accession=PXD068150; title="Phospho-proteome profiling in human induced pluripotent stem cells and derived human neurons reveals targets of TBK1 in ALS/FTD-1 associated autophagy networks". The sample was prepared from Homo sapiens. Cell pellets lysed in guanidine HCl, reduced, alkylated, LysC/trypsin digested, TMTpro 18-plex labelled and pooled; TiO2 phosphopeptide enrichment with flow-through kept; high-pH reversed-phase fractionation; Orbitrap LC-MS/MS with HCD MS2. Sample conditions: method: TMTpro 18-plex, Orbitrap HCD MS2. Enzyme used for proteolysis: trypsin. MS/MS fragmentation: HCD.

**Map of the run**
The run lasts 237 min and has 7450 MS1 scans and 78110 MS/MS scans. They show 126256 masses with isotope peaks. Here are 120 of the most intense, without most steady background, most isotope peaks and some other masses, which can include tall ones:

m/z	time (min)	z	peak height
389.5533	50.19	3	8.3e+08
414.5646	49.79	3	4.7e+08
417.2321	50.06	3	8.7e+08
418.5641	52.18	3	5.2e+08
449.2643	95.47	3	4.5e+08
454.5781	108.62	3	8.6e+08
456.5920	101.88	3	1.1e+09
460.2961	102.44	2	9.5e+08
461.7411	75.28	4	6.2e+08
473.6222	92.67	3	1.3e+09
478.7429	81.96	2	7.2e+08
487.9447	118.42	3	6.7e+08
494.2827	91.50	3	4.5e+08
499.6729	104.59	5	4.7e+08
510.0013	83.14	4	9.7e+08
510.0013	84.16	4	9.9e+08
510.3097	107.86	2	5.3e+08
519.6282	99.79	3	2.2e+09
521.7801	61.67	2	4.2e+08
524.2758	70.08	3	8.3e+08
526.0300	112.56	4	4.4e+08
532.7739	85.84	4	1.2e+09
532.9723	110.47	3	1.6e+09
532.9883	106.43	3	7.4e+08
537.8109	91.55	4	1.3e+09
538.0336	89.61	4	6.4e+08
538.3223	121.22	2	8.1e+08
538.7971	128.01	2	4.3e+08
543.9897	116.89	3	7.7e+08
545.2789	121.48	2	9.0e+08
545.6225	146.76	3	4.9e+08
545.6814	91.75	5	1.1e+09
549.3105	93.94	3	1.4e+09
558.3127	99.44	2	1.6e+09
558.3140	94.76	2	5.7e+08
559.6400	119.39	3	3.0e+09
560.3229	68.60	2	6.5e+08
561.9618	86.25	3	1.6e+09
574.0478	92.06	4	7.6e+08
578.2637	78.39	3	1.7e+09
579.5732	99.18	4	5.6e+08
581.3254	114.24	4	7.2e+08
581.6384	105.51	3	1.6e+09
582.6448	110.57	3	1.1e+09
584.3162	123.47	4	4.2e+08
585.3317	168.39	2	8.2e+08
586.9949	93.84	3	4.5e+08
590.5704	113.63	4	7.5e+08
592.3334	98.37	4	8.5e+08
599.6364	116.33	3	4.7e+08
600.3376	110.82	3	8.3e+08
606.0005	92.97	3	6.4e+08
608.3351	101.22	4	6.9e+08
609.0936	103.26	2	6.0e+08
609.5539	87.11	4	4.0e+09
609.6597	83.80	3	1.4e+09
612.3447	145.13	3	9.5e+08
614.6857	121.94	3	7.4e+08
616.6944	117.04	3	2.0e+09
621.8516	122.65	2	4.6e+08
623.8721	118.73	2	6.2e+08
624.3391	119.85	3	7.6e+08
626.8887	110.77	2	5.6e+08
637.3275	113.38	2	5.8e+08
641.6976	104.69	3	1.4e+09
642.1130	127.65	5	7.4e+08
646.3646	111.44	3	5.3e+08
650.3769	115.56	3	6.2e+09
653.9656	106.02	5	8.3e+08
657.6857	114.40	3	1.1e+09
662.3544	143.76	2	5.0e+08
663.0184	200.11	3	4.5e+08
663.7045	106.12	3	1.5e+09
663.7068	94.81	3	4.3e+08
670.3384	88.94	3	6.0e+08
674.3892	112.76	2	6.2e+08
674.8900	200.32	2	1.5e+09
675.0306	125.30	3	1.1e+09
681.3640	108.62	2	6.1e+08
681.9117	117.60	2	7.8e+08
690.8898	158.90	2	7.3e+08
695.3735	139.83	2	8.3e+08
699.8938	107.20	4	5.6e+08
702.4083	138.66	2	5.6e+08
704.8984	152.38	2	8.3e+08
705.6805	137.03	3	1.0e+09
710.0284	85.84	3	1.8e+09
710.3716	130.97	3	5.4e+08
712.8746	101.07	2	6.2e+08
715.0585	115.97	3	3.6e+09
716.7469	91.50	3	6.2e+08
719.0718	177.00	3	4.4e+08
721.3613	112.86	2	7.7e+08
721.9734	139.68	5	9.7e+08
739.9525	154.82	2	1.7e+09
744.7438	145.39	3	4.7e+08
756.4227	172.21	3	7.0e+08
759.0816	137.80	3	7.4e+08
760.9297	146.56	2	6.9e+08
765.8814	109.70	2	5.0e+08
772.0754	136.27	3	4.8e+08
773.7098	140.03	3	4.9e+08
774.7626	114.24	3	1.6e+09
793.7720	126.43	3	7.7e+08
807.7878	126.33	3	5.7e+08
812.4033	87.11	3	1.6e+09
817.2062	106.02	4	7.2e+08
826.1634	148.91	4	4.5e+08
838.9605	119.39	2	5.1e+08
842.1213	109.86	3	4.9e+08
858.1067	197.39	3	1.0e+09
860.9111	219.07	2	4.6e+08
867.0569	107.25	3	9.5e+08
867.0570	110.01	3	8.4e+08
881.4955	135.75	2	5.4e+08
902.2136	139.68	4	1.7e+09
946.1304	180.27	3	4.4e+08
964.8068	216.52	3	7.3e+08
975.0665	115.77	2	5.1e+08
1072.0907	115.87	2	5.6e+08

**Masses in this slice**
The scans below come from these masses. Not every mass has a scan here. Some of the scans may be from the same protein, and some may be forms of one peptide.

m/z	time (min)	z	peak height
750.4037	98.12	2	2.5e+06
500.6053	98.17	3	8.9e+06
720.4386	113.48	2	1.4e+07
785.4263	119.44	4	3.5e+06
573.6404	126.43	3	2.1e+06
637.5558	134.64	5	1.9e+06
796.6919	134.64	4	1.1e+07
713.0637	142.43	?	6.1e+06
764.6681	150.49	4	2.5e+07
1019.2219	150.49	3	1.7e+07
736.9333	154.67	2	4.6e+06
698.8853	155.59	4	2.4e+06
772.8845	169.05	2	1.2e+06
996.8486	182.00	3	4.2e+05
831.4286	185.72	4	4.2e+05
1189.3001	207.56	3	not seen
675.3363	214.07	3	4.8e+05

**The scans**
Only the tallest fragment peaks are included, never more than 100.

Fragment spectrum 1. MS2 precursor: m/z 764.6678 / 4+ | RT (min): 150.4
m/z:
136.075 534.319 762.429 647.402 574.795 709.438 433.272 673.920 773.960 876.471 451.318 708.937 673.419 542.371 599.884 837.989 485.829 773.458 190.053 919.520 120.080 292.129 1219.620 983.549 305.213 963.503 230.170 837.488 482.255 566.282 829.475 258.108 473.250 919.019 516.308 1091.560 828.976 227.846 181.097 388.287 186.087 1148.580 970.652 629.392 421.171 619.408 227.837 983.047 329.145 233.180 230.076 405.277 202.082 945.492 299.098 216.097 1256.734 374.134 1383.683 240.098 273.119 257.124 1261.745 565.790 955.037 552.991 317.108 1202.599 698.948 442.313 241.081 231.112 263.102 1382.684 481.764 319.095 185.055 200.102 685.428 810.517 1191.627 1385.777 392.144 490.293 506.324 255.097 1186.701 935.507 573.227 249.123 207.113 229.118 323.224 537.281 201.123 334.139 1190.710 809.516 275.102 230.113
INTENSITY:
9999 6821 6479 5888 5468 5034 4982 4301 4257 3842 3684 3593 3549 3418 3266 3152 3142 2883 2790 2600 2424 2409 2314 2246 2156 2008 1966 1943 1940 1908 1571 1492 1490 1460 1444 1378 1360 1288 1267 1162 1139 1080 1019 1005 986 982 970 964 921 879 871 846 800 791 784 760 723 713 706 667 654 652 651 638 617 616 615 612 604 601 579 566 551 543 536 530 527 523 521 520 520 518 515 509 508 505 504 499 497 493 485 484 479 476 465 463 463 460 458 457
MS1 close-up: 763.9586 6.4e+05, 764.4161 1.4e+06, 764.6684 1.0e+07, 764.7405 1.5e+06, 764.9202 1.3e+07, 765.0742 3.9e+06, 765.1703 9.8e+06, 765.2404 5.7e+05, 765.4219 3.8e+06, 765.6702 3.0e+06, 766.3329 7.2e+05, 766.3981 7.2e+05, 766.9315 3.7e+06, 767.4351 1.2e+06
Annotation: 451.318 y1+, 442.313 y2++, 970.652 y3+, 485.829 y3++, 542.371 y4++, 599.884 y5++, 673.419 y6++, 708.937 y7++, 773.458 y8++, 837.488 y9++, 919.019 y10++, 983.047 y12++, 433.272 b1+, 534.319 b2+, 647.402 b3+, 762.429 b4+, 876.471 b5+, 963.503 b6+, 1091.560 b7+, 1148.580 b8+, 1219.620 b9+, 1382.684 b10+, 828.976 y9-NH3++, 516.308 b2-H2O+, 629.392 b3-H2O+, 945.492 b6-H2O+, 1202.599 b9-NH3+, 405.277 a1+, 506.324 a2+, 619.408 a3+, 935.507 a6+, 1191.627 a9+, 186.087 int(QG), 201.123 int(IS), 202.082 int(NS), 216.097 int(SQ), 229.118 int(ID), 230.076 int(DN), 230.113 int(QE-CO), 240.098 int(QE-H2O), 257.124 int(QGA), 258.108 int(QE), 263.102 int(FD), 273.119 int(SQG), 292.129 int(YQ), 299.098 int(DNS-H2O), 317.108 int(DNS), 329.145 int(QEA), 334.139 int(AFD), 421.171 int(YQE), 120.080 immonium F, 136.075 immonium Y, 305.213 tag ion, 673.920 y6++ M+1, 709.438 y7++ M+1, 773.960 y8++ M+1, 829.475 y9-NH3++ M+1, 837.989 y9++ M+1, 919.520 y10++ M+1, 983.549 y12++ M+1, 1383.683 b10+ M+1
Leading candidate: (tmtpro)-QTIDNSQGAYQEAFDISK(tmtpro)K(tmtpro) (prob. 99%)
Source protein: 14-3-3 protein theta (YWHAQ, P27348)

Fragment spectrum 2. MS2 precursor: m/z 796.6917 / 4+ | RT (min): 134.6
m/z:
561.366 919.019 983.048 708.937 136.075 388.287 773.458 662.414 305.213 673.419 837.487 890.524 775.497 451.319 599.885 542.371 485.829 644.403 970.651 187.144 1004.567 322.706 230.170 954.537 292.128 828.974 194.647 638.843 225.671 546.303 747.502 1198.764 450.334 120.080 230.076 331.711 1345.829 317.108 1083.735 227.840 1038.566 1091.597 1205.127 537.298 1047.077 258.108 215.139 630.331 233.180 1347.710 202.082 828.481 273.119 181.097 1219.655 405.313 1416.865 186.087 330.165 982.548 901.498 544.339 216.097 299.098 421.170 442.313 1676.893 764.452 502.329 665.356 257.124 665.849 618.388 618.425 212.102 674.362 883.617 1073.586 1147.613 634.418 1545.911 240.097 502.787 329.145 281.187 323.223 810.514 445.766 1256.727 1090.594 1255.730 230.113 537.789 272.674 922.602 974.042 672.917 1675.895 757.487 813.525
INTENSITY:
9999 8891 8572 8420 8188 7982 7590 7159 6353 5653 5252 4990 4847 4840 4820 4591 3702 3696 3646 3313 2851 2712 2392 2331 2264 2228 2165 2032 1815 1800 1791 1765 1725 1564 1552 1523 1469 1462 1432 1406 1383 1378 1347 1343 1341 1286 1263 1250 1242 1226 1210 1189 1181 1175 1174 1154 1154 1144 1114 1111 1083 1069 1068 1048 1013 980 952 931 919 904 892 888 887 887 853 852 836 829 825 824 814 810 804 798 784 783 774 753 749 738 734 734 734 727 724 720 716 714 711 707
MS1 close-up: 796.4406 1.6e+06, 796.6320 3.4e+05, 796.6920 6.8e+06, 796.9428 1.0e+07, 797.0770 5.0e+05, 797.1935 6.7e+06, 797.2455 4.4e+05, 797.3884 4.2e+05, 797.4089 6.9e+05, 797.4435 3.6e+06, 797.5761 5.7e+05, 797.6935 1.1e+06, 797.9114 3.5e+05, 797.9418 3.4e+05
Relative to scan 1, this peptide measures about 128.10 Da heavier. The peaks in common include scan 1's y4++, y5++, y6++, y7++, y8++, y9++, y10++ and y12++. Moved by the same mass: scan 1's b1+ to 561.366 (b2+ here), b2+ to 662.414 (b3+ here), b3+ to 775.497 (b4+ here), b4+ to 890.524 (b5+ here), b5+ to 1004.567 (b6+ here).
Annotation: 451.319 y1+, 883.617 y2+, 442.313 y2++, 970.651 y3+, 485.829 y3++, 1083.735 y4+, 542.371 y4++, 1198.764 y5+, 599.885 y5++, 1345.829 y6+, 673.419 y6++, 1416.865 y7+, 708.937 y7++, 1545.911 y8+, 773.458 y8++, 837.487 y9++, 919.019 y10++, 954.537 y11++, 983.048 y12++, 1047.077 y13++, 1090.594 y14++, 1147.613 y15++, 1205.127 y16++, 561.366 b2+, 281.187 b2++, 662.414 b3+, 331.711 b3++, 775.497 b4+, 890.524 b5+, 445.766 b5++, 1004.567 b6+, 502.787 b6++, 1091.597 b7+, 546.303 b7++, 1219.655 b8+, 638.843 b9++, 1347.710 b10+, 674.362 b10++, 764.452 y8-H2O++, 828.481 y9-H2O++, 828.974 y9-NH3++, 974.042 y12-H2O++, 1038.566 y13-NH3++, 544.339 b2-NH3+, 272.674 b2-NH3++, 644.403 b3-H2O+, 322.706 b3-H2O++, 757.487 b4-H2O+, 1073.586 b7-H2O+, 537.298 b7-H2O++, 537.789 b7-NH3++, 630.331 b9-NH3++, 665.356 b10-H2O++, 665.849 b10-NH3++, 405.313 a1+, 634.418 a3+, 747.502 a4+, 186.087 int(QG), 187.144 int(TI-CO), 202.082 int(NS), 212.102 int(QT-H2O), 215.139 int(TI), 216.097 int(SQ), 230.076 int(DN), 230.113 int(QT), 240.097 int(QE-H2O), 257.124 int(QGA), 258.108 int(QE), 273.119 int(SQG), 292.128 int(YQ), 299.098 int(DNS-H2O), 317.108 int(DNS), 329.145 int(QEA), 330.165 int(TID), 421.170 int(YQE), 120.080 immonium F, 136.075 immonium Y, 305.213 tag ion
Leading candidate: K(tmtpro)QTIDNSQGAYQEAFDISK(tmtpro)K(tmtpro) (prob. 99%)
Source protein: 14-3-3 protein theta (YWHAQ, P27348)

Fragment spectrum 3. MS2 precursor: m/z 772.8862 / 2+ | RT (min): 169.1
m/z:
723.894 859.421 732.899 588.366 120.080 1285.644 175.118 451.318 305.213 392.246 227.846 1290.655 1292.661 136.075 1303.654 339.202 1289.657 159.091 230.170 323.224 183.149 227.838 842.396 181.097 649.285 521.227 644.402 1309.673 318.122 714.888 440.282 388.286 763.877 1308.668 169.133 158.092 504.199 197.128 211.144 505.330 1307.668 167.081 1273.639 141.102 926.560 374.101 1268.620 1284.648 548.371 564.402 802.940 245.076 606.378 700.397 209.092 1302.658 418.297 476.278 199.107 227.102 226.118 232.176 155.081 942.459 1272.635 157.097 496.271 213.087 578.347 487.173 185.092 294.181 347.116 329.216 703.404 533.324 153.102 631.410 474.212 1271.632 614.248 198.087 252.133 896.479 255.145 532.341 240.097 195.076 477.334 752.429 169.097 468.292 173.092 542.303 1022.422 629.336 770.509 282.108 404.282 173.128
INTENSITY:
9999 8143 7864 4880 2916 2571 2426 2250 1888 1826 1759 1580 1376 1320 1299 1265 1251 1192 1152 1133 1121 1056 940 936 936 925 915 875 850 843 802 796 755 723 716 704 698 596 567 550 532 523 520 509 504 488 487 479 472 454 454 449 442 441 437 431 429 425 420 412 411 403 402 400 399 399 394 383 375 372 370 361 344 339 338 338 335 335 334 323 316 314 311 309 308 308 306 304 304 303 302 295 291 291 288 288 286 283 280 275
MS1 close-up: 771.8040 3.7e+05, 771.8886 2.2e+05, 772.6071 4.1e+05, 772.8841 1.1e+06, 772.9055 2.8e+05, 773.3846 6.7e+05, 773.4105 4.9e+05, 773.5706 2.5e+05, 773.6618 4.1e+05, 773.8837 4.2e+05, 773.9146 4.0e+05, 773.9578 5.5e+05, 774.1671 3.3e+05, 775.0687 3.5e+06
Annotation: 175.118 y1+, 521.227 y3+, 649.285 y4+, 859.421 y6+, 392.246 b1+, 505.330 b2+, 896.479 b5+, 158.092 y1-NH3+, 318.122 y2-NH3+, 504.199 y3-NH3+, 842.396 y6-NH3+, 942.459 y7-H3PO4+, 1022.422 y7-H2O+, 588.366 b3-H3PO4+, 926.560 b6-H3PO4+, 477.334 a2+, 723.894 p-H3PO4++, 763.877 p-H2O++, 339.202 int(PLQ), 159.091 immonium W, 305.213 tag ion
Leading candidate: (tmtpro)-SLT(ph)PLQWC(cam)R (prob. 99%)
Source protein: SLAIN motif-containing protein 1 (SLAIN1, Q8ND83)

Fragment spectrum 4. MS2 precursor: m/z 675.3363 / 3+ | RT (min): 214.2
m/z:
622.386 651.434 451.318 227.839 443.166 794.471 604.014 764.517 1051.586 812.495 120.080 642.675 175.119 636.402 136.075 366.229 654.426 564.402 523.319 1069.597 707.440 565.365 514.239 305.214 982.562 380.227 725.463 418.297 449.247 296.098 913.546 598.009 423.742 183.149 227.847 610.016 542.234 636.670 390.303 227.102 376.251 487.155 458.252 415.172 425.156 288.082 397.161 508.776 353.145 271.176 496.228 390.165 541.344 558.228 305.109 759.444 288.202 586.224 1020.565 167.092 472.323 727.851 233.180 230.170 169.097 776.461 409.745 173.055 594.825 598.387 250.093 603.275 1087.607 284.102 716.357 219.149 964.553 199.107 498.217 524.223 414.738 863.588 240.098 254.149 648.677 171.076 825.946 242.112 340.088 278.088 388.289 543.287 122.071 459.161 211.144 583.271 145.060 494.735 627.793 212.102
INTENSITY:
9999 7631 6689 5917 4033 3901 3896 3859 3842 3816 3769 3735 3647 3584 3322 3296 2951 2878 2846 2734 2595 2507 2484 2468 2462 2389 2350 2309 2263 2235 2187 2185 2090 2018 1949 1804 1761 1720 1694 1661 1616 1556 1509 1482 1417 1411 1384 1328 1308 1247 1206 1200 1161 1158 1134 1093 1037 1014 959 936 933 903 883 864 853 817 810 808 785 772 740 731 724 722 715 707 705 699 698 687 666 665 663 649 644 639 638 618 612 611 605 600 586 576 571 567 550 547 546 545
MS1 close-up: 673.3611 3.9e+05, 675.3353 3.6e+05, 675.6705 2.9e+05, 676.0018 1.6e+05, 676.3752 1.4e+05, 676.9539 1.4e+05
Annotation: 175.119 y1+, 288.202 y2+, 472.323 y4+, 418.297 b1+, 565.365 b2+, 622.386 b3+, 759.444 b4+, 380.227 b4++, 271.176 y2-NH3+, 541.344 y5-H3PO4+, 654.426 y6-H3PO4+, 725.463 y7-H3PO4+, 812.495 y8-H3PO4+, 913.546 y9-H3PO4+, 414.738 b5-H3PO4++, 458.252 b6-H3PO4++, 508.776 b7-H3PO4++, 627.793 b9-H2O++, 727.851 b11-H3PO4++, 390.303 a1+, 642.675 p-H3PO4+++, 120.080 immonium F, 305.214 tag ion
Leading candidate: (tmtpro)-LFGHS(ph)STSALS(ph)AILR (prob. 50%) / (tmtpro)-LFGHSS(ph)TSALS(ph)AILR (prob. 45%)
The peaks do not settle the modification site.
Source protein: E3 ubiquitin-protein ligase HUWE1 (HUWE1, Q7Z6Z7)

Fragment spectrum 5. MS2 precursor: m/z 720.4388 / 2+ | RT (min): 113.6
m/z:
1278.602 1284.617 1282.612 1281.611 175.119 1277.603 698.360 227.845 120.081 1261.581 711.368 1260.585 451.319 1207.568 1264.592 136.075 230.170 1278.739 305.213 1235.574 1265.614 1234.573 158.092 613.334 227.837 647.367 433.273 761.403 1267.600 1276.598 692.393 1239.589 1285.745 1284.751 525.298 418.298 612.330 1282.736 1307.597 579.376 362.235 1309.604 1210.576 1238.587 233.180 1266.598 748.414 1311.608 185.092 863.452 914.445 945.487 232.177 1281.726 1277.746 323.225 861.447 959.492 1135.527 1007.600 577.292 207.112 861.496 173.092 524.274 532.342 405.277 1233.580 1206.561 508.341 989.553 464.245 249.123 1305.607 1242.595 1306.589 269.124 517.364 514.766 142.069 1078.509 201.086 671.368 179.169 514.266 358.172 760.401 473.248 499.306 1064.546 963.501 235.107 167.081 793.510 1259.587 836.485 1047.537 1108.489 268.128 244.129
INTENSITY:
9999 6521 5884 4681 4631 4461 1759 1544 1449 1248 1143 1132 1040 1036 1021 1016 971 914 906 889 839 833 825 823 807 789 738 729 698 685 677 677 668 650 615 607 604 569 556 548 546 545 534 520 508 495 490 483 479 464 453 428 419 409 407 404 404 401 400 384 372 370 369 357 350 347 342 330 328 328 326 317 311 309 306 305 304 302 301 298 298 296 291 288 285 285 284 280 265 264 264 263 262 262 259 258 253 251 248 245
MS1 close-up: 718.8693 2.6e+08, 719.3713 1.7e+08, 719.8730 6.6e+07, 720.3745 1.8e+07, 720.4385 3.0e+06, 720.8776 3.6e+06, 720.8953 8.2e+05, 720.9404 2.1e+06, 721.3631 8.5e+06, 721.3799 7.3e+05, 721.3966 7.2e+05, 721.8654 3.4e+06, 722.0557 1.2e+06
Annotation: 451.319 y1+, 579.376 y2+, 793.510 y4+, 1007.600 y6+, 433.273 b1+, 532.342 b2+, 647.367 b3+, 748.414 b4+, 861.496 b5+, 989.553 b6+, 405.277 a1+, 305.213 tag ion
Leading candidate: (tmtpro)-QVDTLQK(tmtpro) (prob. 55%)
Source protein: Ceramide transfer protein (CERT1, Q9Y5P4), if the peptide is right

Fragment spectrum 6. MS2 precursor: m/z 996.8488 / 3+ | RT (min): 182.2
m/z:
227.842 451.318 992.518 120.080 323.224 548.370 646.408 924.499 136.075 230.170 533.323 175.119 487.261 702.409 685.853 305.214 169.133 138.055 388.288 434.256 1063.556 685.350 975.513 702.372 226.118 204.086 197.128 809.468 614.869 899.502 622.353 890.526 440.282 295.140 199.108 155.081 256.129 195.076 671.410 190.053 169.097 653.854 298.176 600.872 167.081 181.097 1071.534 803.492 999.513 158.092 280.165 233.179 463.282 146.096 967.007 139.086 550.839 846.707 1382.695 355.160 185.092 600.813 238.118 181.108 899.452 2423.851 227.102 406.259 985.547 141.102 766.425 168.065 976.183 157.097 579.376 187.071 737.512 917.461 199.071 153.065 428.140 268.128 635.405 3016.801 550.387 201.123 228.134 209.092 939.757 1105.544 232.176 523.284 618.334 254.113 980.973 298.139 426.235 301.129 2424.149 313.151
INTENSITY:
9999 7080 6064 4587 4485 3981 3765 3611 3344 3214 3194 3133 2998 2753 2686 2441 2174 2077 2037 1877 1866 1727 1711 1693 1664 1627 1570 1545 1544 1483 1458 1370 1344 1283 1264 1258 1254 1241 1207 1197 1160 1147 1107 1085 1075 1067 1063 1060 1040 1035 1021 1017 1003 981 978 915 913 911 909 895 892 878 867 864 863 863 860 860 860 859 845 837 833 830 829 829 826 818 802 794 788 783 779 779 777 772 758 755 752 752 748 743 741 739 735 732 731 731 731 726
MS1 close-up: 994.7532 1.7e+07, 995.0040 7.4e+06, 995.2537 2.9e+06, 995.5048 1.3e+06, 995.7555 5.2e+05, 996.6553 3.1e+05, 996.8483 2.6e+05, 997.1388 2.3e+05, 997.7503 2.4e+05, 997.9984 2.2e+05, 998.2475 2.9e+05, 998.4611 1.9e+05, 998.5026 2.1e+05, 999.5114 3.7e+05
Annotation: 451.318 y1+, 766.425 y4+, 992.518 y6+, 1063.556 y7+, 600.813 y8++, 434.256 b1+, 533.323 b2+, 646.408 b3+, 809.468 b4+, 924.499 b5+, 1071.534 b6+, 406.259 a1+, 298.139 int(APE), 136.075 immonium Y, 305.214 tag ion
Leading candidate: (tmtpro)-EVIYDM(ox)LNALAAYHAPEEADK(tmtpro) at M+1 (prob. 99%)
Source protein: E3 ubiquitin-protein ligase HUWE1 (HUWE1, Q7Z6Z7)

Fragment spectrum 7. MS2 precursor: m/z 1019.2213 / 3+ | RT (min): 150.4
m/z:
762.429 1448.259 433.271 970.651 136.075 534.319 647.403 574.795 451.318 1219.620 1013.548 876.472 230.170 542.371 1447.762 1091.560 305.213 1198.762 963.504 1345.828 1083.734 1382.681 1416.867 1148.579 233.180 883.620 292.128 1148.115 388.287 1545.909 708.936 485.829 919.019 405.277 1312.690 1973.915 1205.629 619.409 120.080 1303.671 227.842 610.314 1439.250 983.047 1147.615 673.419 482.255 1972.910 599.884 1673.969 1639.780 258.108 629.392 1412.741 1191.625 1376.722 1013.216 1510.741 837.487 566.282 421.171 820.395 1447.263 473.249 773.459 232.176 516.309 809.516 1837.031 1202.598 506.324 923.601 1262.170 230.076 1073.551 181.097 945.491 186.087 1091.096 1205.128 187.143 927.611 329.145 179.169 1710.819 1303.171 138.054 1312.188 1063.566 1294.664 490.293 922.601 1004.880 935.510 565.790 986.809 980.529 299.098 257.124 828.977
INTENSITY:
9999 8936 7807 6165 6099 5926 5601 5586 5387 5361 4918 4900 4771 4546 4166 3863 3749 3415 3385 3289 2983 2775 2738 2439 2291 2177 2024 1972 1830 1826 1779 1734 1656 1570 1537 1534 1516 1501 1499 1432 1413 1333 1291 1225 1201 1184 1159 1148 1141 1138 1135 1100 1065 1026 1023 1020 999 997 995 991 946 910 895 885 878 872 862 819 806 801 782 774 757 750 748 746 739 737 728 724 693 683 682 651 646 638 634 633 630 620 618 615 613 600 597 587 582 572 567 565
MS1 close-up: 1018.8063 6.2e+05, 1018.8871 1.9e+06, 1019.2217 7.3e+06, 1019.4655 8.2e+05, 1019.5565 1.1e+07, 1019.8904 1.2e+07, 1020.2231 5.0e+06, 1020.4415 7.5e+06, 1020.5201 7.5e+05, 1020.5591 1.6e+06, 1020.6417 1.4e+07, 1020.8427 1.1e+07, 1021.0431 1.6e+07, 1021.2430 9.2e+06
The same neutral mass as scan 1, in a different charge state and at about the same time. Shared peaks include that scan's y4++, y5++, y6++, y7++, y8++, y9++, y10++ and y12++.
Annotation: 451.318 y1+, 883.620 y2+, 970.651 y3+, 485.829 y3++, 1083.734 y4+, 542.371 y4++, 1198.762 y5+, 599.884 y5++, 1345.828 y6+, 673.419 y6++, 1416.867 y7+, 708.936 y7++, 1545.909 y8+, 773.459 y8++, 1673.969 y9+, 837.487 y9++, 1837.031 y10+, 919.019 y10++, 983.047 y12++, 1147.615 y15++, 1205.128 y16++, 1312.188 y18++, 433.271 b1+, 534.319 b2+, 647.403 b3+, 762.429 b4+, 876.472 b5+, 963.504 b6+, 1091.560 b7+, 1148.579 b8+, 1219.620 b9+, 1382.681 b10+, 1510.741 b11+, 1639.780 b12+, 1710.819 b13+, 1972.910 b15+, 1303.171 b18++, 828.977 y9-NH3++, 1303.671 y18-NH3++, 516.309 b2-H2O+, 629.392 b3-H2O+, 945.491 b6-H2O+, 1073.551 b7-H2O+, 1202.598 b9-NH3+, 1294.664 b18-NH3++, 405.277 a1+, 506.324 a2+, 619.409 a3+, 935.510 a6+, 1063.566 a7+, 1191.625 a9+, 1013.216 p-H2O+++, 1013.548 p-NH3+++, 186.087 int(QG), 230.076 int(DN), 257.124 int(QGA), 258.108 int(QE), 292.128 int(YQ), 329.145 int(QEA), 421.171 int(YQE), 120.080 immonium F, 136.075 immonium Y, 305.213 tag ion, 1148.115 y15++ M+1, 1205.629 y16++ M+1, 1312.690 y18++ M+1, 1973.915 b15+ M+1
Leading candidate: (tmtpro)-QTIDNSQGAYQEAFDISK(tmtpro)K(tmtpro) (prob. 99%)
Source protein: 14-3-3 protein theta (YWHAQ, P27348)

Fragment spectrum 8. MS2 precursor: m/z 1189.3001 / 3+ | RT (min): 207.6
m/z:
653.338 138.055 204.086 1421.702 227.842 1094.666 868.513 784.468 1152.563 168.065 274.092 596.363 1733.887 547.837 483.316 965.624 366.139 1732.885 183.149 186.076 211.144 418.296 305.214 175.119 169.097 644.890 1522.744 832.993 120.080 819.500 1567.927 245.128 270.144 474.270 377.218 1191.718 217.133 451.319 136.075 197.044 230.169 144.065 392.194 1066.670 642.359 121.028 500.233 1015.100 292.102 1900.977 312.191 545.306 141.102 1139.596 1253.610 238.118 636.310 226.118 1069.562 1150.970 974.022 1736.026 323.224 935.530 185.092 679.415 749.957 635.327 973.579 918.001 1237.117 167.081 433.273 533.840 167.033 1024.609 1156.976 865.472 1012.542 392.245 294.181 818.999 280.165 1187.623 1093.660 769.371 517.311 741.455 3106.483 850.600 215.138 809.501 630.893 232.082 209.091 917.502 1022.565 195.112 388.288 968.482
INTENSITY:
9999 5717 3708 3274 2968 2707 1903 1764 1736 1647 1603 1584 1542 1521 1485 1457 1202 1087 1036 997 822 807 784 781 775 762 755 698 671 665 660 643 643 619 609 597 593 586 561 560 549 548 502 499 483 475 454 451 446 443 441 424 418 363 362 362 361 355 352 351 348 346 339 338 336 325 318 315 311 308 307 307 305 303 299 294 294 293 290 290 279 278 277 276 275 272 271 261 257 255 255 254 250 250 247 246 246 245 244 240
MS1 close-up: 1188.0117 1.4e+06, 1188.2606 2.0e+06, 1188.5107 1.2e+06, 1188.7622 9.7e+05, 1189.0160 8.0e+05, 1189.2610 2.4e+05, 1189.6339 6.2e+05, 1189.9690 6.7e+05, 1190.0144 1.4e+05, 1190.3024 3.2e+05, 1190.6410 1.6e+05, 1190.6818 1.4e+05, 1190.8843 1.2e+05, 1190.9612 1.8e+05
Annotation: 175.119 y1+, 653.338 y5+, 968.482 y8+, 1152.563 y10+, 1253.610 y11+, 1421.702 y13+, 1522.744 y14+, 1732.885 y16+, 1900.977 y18+, 418.296 b1+, 850.600 b2+, 965.624 b3+, 483.316 b3++, 1094.666 b4+, 547.837 b4++, 1191.718 b5+, 596.363 b5++, 644.890 b6++, 749.957 b8++, 917.502 b11++, 1022.565 b13++, 392.194 y3-NH3+, 635.327 y5-H2O+, 636.310 y5-NH3+, 1187.623 y23-H3PO4++, 1567.927 b9-H3PO4+, 784.468 b9-H3PO4++, 832.993 b10-H3PO4++, 1736.026 b11-H3PO4+, 868.513 b11-H3PO4++, 973.579 b13-H3PO4++, 1066.670 a4+, 141.102 int(PA-CO), 167.081 int(PS-H2O), 169.097 int(PA), 183.149 int(PL-CO), 185.092 int(PS), 195.112 int(PP), 211.144 int(PL), 215.138 int(LT), 217.133 int(PF-CO), 245.128 int(PF), 270.144 int(TPA), 294.181 int(PLT-H2O), 312.191 int(PLT), 500.233 int(PSSLD), 120.080 immonium F, 305.214 tag ion, 918.001 b11++ M+1, 1733.887 y16+ M+1
Leading candidate: (tmtpro)-IK(tmtpro)DEPPPLS(ph)PAPLTPATPSSLDPFFSR (prob. 99%)
Source protein: E3 ubiquitin-protein ligase HUWE1 (HUWE1, Q7Z6Z7)

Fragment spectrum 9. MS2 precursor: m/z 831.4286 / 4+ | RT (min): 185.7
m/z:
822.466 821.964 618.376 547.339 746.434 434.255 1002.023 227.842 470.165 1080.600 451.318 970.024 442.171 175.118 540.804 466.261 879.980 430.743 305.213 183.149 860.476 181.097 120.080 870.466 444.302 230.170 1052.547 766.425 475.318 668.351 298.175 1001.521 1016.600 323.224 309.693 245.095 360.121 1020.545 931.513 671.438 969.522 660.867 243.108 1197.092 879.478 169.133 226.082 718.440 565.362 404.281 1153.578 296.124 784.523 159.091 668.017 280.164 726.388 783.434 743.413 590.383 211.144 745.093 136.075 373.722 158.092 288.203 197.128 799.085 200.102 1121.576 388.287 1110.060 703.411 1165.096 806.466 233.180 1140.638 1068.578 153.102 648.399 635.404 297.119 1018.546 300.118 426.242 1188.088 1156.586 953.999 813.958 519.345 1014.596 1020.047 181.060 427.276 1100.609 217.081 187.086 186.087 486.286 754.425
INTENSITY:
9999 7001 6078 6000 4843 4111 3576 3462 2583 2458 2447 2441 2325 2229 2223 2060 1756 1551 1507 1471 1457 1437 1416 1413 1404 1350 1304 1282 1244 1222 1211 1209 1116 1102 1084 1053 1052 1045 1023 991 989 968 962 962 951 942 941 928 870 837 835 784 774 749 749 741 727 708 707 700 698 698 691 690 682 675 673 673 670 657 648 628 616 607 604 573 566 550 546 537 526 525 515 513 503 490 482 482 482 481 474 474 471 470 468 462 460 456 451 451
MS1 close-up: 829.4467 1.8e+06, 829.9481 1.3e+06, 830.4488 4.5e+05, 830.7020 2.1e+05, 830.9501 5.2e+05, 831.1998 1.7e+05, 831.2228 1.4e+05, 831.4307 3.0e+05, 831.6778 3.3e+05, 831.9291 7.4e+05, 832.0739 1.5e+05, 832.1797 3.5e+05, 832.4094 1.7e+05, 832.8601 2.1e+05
Annotation: 175.118 y1+, 444.302 y3+, 743.413 y6+, 821.964 y14++, 879.478 y15++, 1001.521 y17++, 668.017 y17+++, 434.255 b1+, 547.339 b2+, 618.376 b3+, 746.434 b4+, 860.476 b5+, 931.513 b6+, 1018.546 b7+, 158.092 y1-NH3+, 427.276 y3-NH3+, 726.388 y6-NH3+, 1068.578 y9-NH3+, 870.466 y15-H2O++, 969.522 y17-CH4SO++, 519.345 a2+, 590.383 a3+, 718.440 a4+, 280.164 int(PVT-H2O), 298.175 int(PVT), 300.118 int(PSD), 360.121 int(PM(ox)D), 120.080 immonium F, 305.213 tag ion, 668.351 y17+++ M+1, 822.466 y14++ M+1, 879.980 y15++ M+1
Leading candidate: (tmtpro)-ELAQNASSDTPM(ox)DPVTFIQTLPSDLRR (prob. 98%)
Source protein: E3 ubiquitin-protein ligase HUWE1 (HUWE1, Q7Z6Z7)

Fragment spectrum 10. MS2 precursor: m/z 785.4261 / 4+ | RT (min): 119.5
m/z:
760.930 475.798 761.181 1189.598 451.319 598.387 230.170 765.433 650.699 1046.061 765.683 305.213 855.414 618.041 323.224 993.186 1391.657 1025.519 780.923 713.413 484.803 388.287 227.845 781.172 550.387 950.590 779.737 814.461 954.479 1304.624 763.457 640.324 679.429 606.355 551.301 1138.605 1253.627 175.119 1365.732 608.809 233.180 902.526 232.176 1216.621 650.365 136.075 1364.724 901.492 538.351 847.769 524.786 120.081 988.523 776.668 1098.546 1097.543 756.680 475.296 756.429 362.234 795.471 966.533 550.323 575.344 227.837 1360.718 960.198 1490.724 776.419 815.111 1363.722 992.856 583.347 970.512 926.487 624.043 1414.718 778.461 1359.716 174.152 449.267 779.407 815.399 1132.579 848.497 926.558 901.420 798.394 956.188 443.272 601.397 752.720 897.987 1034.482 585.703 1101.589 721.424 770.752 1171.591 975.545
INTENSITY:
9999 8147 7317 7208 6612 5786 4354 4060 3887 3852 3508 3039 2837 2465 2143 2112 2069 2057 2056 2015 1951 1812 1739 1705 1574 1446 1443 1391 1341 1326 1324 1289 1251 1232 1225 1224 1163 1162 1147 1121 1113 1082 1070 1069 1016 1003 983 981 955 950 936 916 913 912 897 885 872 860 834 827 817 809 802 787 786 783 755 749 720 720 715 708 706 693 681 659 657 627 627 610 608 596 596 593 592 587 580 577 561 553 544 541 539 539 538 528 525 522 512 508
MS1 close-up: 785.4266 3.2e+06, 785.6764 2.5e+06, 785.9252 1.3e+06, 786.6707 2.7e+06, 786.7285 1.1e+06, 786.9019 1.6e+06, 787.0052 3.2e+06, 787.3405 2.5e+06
Annotation: 451.319 y1+, 598.387 y2+, 713.413 y3+, 814.461 y4+, 901.492 y5+, 988.523 y6+, 1132.579 y8+, 1189.598 y9+, 1304.624 y10+, 1391.657 y11+, 1490.724 y12+, 1046.061 y15++, 926.487 y18+++, 362.234 b1+, 449.267 b2+, 524.786 b4++, 550.323 b7+++, 583.347 b8+++, 975.545 b10++, 650.699 b10+++, 847.769 b17+++, 970.512 y6-H2O+, 1171.591 y9-H2O+, 950.590 b4-H3PO4+, 475.798 b4-H3PO4++, 926.558 b10-H3PO4++, 966.533 b10-H2O++, 760.930 p-H3PO4++++, 780.923 p-H2O++++, 781.172 p-NH3++++, 601.397 int(PAK(tmtpro)), 902.526 int(PAK(tmtpro)VSD), 120.081 immonium F, 305.213 tag ion, 761.181 p-H3PO4++++ M+1
Leading candidate: (tmtpro)-GSK(tmtpro)S(ph)PAK(tmtpro)VSDGGSSSTDFK(tmtpro) (prob. 99%)
Source protein: E3 ubiquitin-protein ligase HUWE1 (HUWE1, Q7Z6Z7)

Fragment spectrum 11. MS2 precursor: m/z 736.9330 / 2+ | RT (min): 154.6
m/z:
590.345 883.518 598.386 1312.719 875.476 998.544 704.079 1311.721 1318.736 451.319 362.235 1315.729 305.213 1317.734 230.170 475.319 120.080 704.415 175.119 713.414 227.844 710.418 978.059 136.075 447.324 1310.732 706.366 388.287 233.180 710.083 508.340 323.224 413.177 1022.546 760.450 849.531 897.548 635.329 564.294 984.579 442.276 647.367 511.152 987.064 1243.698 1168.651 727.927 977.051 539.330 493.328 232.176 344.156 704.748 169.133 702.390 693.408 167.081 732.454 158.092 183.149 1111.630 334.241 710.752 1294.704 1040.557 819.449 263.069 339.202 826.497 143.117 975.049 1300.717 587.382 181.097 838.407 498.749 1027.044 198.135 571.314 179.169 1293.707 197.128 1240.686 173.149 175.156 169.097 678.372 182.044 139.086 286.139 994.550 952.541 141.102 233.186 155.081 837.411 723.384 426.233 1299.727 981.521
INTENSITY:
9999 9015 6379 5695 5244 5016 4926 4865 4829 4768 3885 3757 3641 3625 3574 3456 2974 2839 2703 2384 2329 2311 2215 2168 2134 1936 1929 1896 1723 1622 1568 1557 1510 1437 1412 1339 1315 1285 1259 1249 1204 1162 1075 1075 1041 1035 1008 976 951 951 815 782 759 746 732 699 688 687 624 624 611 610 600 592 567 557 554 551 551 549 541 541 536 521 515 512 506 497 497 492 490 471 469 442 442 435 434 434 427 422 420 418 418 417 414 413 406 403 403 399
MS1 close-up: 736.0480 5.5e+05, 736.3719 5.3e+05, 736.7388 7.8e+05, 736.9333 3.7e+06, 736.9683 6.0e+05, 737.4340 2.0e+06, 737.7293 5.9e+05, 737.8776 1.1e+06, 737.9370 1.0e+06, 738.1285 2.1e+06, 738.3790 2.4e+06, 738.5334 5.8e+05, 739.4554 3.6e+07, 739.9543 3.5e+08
Annotation: 451.319 y1+, 598.386 y2+, 713.414 y3+, 826.497 y4+, 883.518 y5+, 998.544 y6+, 1111.630 y7+, 362.235 b1+, 475.319 b2+, 590.345 b3+, 647.367 b4+, 760.450 b5+, 875.476 b6+, 1022.546 b7+, 981.521 y6-NH3+, 334.241 a1+, 447.324 a2+, 732.454 a5+, 994.550 a7+, 727.927 p-H2O++, 286.139 int(IN(deam)G), 120.080 immonium F, 305.213 tag ion
Leading candidate: (tmtpro)-GIN(deam)GIDFK(tmtpro) (prob. 99%)
Source protein: Ceramide transfer protein (CERT1, Q9Y5P4)

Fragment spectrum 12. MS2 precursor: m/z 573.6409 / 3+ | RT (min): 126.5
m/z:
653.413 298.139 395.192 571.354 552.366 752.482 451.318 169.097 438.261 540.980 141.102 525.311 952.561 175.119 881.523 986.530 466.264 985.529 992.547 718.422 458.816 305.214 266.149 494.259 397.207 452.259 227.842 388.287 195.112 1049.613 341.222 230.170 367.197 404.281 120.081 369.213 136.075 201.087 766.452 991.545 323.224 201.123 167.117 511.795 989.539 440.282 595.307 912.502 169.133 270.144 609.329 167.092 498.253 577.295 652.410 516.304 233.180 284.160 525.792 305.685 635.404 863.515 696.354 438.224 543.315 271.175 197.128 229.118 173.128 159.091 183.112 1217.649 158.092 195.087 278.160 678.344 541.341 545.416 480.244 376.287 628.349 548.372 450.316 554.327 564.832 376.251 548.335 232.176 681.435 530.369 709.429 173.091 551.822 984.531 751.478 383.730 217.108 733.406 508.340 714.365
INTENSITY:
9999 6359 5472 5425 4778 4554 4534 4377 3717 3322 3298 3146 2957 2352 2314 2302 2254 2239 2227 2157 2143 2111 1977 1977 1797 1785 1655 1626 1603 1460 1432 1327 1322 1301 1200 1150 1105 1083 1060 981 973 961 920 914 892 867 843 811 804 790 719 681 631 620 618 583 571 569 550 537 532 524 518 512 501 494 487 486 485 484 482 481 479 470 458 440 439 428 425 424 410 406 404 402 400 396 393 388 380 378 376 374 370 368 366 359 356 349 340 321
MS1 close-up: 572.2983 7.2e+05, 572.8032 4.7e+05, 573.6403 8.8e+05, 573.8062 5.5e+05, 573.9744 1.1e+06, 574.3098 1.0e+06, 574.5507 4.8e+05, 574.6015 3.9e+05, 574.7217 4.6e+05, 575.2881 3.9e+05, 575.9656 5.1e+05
Annotation: 175.119 y1+, 571.354 y5+, 718.422 y6+, 912.502 y8+, 404.281 b1+, 541.341 b2+, 271.175 b2++, 158.092 y1-NH3+, 554.327 y5-NH3+, 1217.649 y11-H3PO4+, 609.329 y11-H3PO4++, 305.685 b3-H3PO4++, 709.429 b4-H3PO4+, 766.452 b5-H3PO4+, 383.730 b5-H3PO4++, 452.259 b6-H3PO4++, 525.792 b7-H3PO4++, 376.287 a1+, 540.980 p-H3PO4+++, 120.081 immonium F, 305.214 tag ion
Leading candidate: (tmtpro)-VHS(ph)VGHFPVSIR (prob. 99%)
Source protein: SLAIN motif-containing protein 1 (SLAIN1, Q8ND83)

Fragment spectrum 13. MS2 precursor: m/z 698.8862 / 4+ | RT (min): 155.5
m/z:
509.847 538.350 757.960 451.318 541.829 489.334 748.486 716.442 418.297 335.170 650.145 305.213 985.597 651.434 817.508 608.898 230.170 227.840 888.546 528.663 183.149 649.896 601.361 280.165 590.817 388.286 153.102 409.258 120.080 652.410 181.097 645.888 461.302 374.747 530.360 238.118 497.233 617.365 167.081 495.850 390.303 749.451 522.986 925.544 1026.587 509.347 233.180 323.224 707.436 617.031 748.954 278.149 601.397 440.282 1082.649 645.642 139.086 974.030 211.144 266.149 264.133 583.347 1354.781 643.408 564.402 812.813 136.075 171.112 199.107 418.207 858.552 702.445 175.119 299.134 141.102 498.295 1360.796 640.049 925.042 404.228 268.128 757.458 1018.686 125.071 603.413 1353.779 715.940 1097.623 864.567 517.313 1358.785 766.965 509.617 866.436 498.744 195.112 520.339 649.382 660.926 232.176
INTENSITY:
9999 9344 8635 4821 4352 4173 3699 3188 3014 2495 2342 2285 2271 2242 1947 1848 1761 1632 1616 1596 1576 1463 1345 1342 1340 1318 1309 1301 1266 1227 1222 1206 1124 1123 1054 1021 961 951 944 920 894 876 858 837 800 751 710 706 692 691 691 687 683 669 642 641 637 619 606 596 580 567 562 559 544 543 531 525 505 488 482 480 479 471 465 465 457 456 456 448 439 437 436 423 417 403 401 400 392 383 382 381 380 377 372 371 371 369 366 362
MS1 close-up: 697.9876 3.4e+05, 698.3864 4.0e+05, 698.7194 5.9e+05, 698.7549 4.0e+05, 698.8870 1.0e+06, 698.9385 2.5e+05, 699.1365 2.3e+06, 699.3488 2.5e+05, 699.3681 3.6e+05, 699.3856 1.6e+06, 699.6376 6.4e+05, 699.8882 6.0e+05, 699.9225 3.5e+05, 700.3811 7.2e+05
Annotation: no assignments
Leading candidate: unidentified

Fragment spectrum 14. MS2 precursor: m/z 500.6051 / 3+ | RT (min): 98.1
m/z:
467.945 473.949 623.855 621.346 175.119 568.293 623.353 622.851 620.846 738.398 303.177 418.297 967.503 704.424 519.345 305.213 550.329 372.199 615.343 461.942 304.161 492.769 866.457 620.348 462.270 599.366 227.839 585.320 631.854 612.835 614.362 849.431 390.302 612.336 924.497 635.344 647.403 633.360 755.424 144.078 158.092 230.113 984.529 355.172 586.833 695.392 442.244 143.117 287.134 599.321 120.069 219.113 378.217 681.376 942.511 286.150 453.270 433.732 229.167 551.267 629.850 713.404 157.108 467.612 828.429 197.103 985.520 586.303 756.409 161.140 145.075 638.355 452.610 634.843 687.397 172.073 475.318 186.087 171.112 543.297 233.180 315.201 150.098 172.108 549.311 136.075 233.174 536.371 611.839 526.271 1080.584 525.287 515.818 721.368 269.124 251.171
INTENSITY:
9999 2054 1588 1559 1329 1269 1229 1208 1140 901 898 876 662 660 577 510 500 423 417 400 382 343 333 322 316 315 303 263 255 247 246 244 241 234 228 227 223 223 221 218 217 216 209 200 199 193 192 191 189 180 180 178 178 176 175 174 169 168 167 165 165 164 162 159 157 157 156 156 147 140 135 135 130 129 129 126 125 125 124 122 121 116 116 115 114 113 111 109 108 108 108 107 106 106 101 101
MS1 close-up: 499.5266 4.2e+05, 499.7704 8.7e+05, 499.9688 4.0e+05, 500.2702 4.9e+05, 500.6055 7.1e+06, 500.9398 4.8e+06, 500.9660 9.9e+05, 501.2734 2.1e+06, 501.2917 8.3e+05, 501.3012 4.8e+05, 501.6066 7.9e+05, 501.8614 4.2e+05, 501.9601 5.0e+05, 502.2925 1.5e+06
Annotation: 175.119 y1+, 303.177 y2+, 418.297 b1+, 519.345 b2+, 647.403 b3+, 704.424 b4+, 515.818 b7++, 599.321 b8++, 157.108 y1-H2O+, 158.092 y1-NH3+, 286.150 y2-NH3+, 372.199 y3-H3PO4+, 585.320 y5-H3PO4+, 755.424 y7-H3PO4+, 378.217 y7-H3PO4++, 442.244 y8-H3PO4++, 984.529 y9-H3PO4+, 492.769 y9-H3PO4++, 687.397 b4-NH3+, 550.329 b8-H3PO4++, 614.362 b9-H3PO4++, 390.302 a1+, 467.945 p-H3PO4+++, 143.117 int(GI-CO), 171.112 int(GI), 186.087 int(QG), 230.113 int(TQ), 269.124 int(TQG-H2O), 287.134 int(TQG), 305.213 tag ion
Leading candidate: (tmtpro)-LTQGIGRS(ph)QR (prob. 99%)
Source protein: E3 ubiquitin-protein ligase HUWE1 (HUWE1, Q7Z6Z7)

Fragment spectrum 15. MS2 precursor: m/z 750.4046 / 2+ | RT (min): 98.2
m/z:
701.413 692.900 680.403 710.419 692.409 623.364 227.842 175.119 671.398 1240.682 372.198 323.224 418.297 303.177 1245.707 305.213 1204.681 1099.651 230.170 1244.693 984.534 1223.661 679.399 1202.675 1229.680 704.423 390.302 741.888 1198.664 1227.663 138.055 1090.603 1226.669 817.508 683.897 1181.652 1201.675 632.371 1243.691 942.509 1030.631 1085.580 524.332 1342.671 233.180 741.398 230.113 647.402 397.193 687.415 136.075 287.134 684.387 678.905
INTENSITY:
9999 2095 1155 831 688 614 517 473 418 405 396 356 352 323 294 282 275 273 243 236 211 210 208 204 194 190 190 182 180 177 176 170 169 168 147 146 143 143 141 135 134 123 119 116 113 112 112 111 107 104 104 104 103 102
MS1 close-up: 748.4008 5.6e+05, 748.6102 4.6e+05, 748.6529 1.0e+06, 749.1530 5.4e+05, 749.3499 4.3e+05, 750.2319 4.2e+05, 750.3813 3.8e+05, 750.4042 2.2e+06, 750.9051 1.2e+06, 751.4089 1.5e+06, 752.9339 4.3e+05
Same neutral mass as scan 14, at another charge and at about the same time. The peaks in common include scan 14's b1+, b3+, b4+, y1+ and y2+.
Annotation: 175.119 y1+, 303.177 y2+, 418.297 b1+, 647.402 b3+, 704.423 b4+, 817.508 b5+, 1030.631 b7+, 372.198 y3-H3PO4+, 984.534 y9-H3PO4+, 1099.651 b8-H3PO4+, 390.302 a1+, 701.413 p-H3PO4++, 741.398 p-H2O++, 741.888 p-NH3++, 230.113 int(TQ), 287.134 int(TQG), 305.213 tag ion
Leading candidate: (tmtpro)-LTQGIGRS(ph)QR (prob. 99%)
Source protein: E3 ubiquitin-protein ligase HUWE1 (HUWE1, Q7Z6Z7)

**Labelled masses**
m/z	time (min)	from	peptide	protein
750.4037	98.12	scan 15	(tmtpro)-LTQGIGRS(ph)QR	HUWE1
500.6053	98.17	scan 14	(tmtpro)-LTQGIGRS(ph)QR	HUWE1
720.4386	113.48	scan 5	(tmtpro)-QVDTLQK(tmtpro) (uncertain)	CERT1, if the peptide is right
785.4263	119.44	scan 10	(tmtpro)-GSK(tmtpro)S(ph)PAK(tmtpro)VSDGGSSSTDFK(tmtpro)	HUWE1
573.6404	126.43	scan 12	(tmtpro)-VHS(ph)VGHFPVSIR	SLAIN1
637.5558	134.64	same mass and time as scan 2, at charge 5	K(tmtpro)QTIDNSQGAYQEAFDISK(tmtpro)K(tmtpro)	YWHAQ
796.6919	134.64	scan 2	K(tmtpro)QTIDNSQGAYQEAFDISK(tmtpro)K(tmtpro)	YWHAQ
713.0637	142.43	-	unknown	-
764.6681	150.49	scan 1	(tmtpro)-QTIDNSQGAYQEAFDISK(tmtpro)K(tmtpro)	YWHAQ
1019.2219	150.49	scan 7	(tmtpro)-QTIDNSQGAYQEAFDISK(tmtpro)K(tmtpro)	YWHAQ
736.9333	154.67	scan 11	(tmtpro)-GIN(deam)GIDFK(tmtpro)	CERT1
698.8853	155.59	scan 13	unknown	-
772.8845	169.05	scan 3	(tmtpro)-SLT(ph)PLQWC(cam)R	SLAIN1
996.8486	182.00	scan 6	(tmtpro)-EVIYDM(ox)LNALAAYHAPEEADK(tmtpro) at M+1	HUWE1
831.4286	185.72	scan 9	(tmtpro)-ELAQNASSDTPM(ox)DPVTFIQTLPSDLRR	HUWE1
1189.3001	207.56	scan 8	(tmtpro)-IK(tmtpro)DEPPPLS(ph)PAPLTPATPSSLDPFFSR	HUWE1
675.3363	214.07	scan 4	(tmtpro)-LFGHS(ph)STSALS(ph)AILR (site uncertain)	HUWE1

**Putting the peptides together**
- Scans 1, 2 and 7: 2 peptides of 14-3-3 protein theta (YWHAQ, P27348). These scans cover residues 139-158 of its 245 residues.
- Scans 3 and 12: 2 peptides of SLAIN motif-containing protein 1 (SLAIN1, Q8ND83). These scans cover residues 202-210 and 460-471 of its 568 residues.
- Scans 4, 6, 8, 9, 10, 14 and 15: 6 peptides of E3 ubiquitin-protein ligase HUWE1 (HUWE1, Q7Z6Z7). These scans cover residues 1944-1964, 2539-2548, 3045-3071, 3112-3126, 3552-3570 and 3911-3937 of its 4374 residues.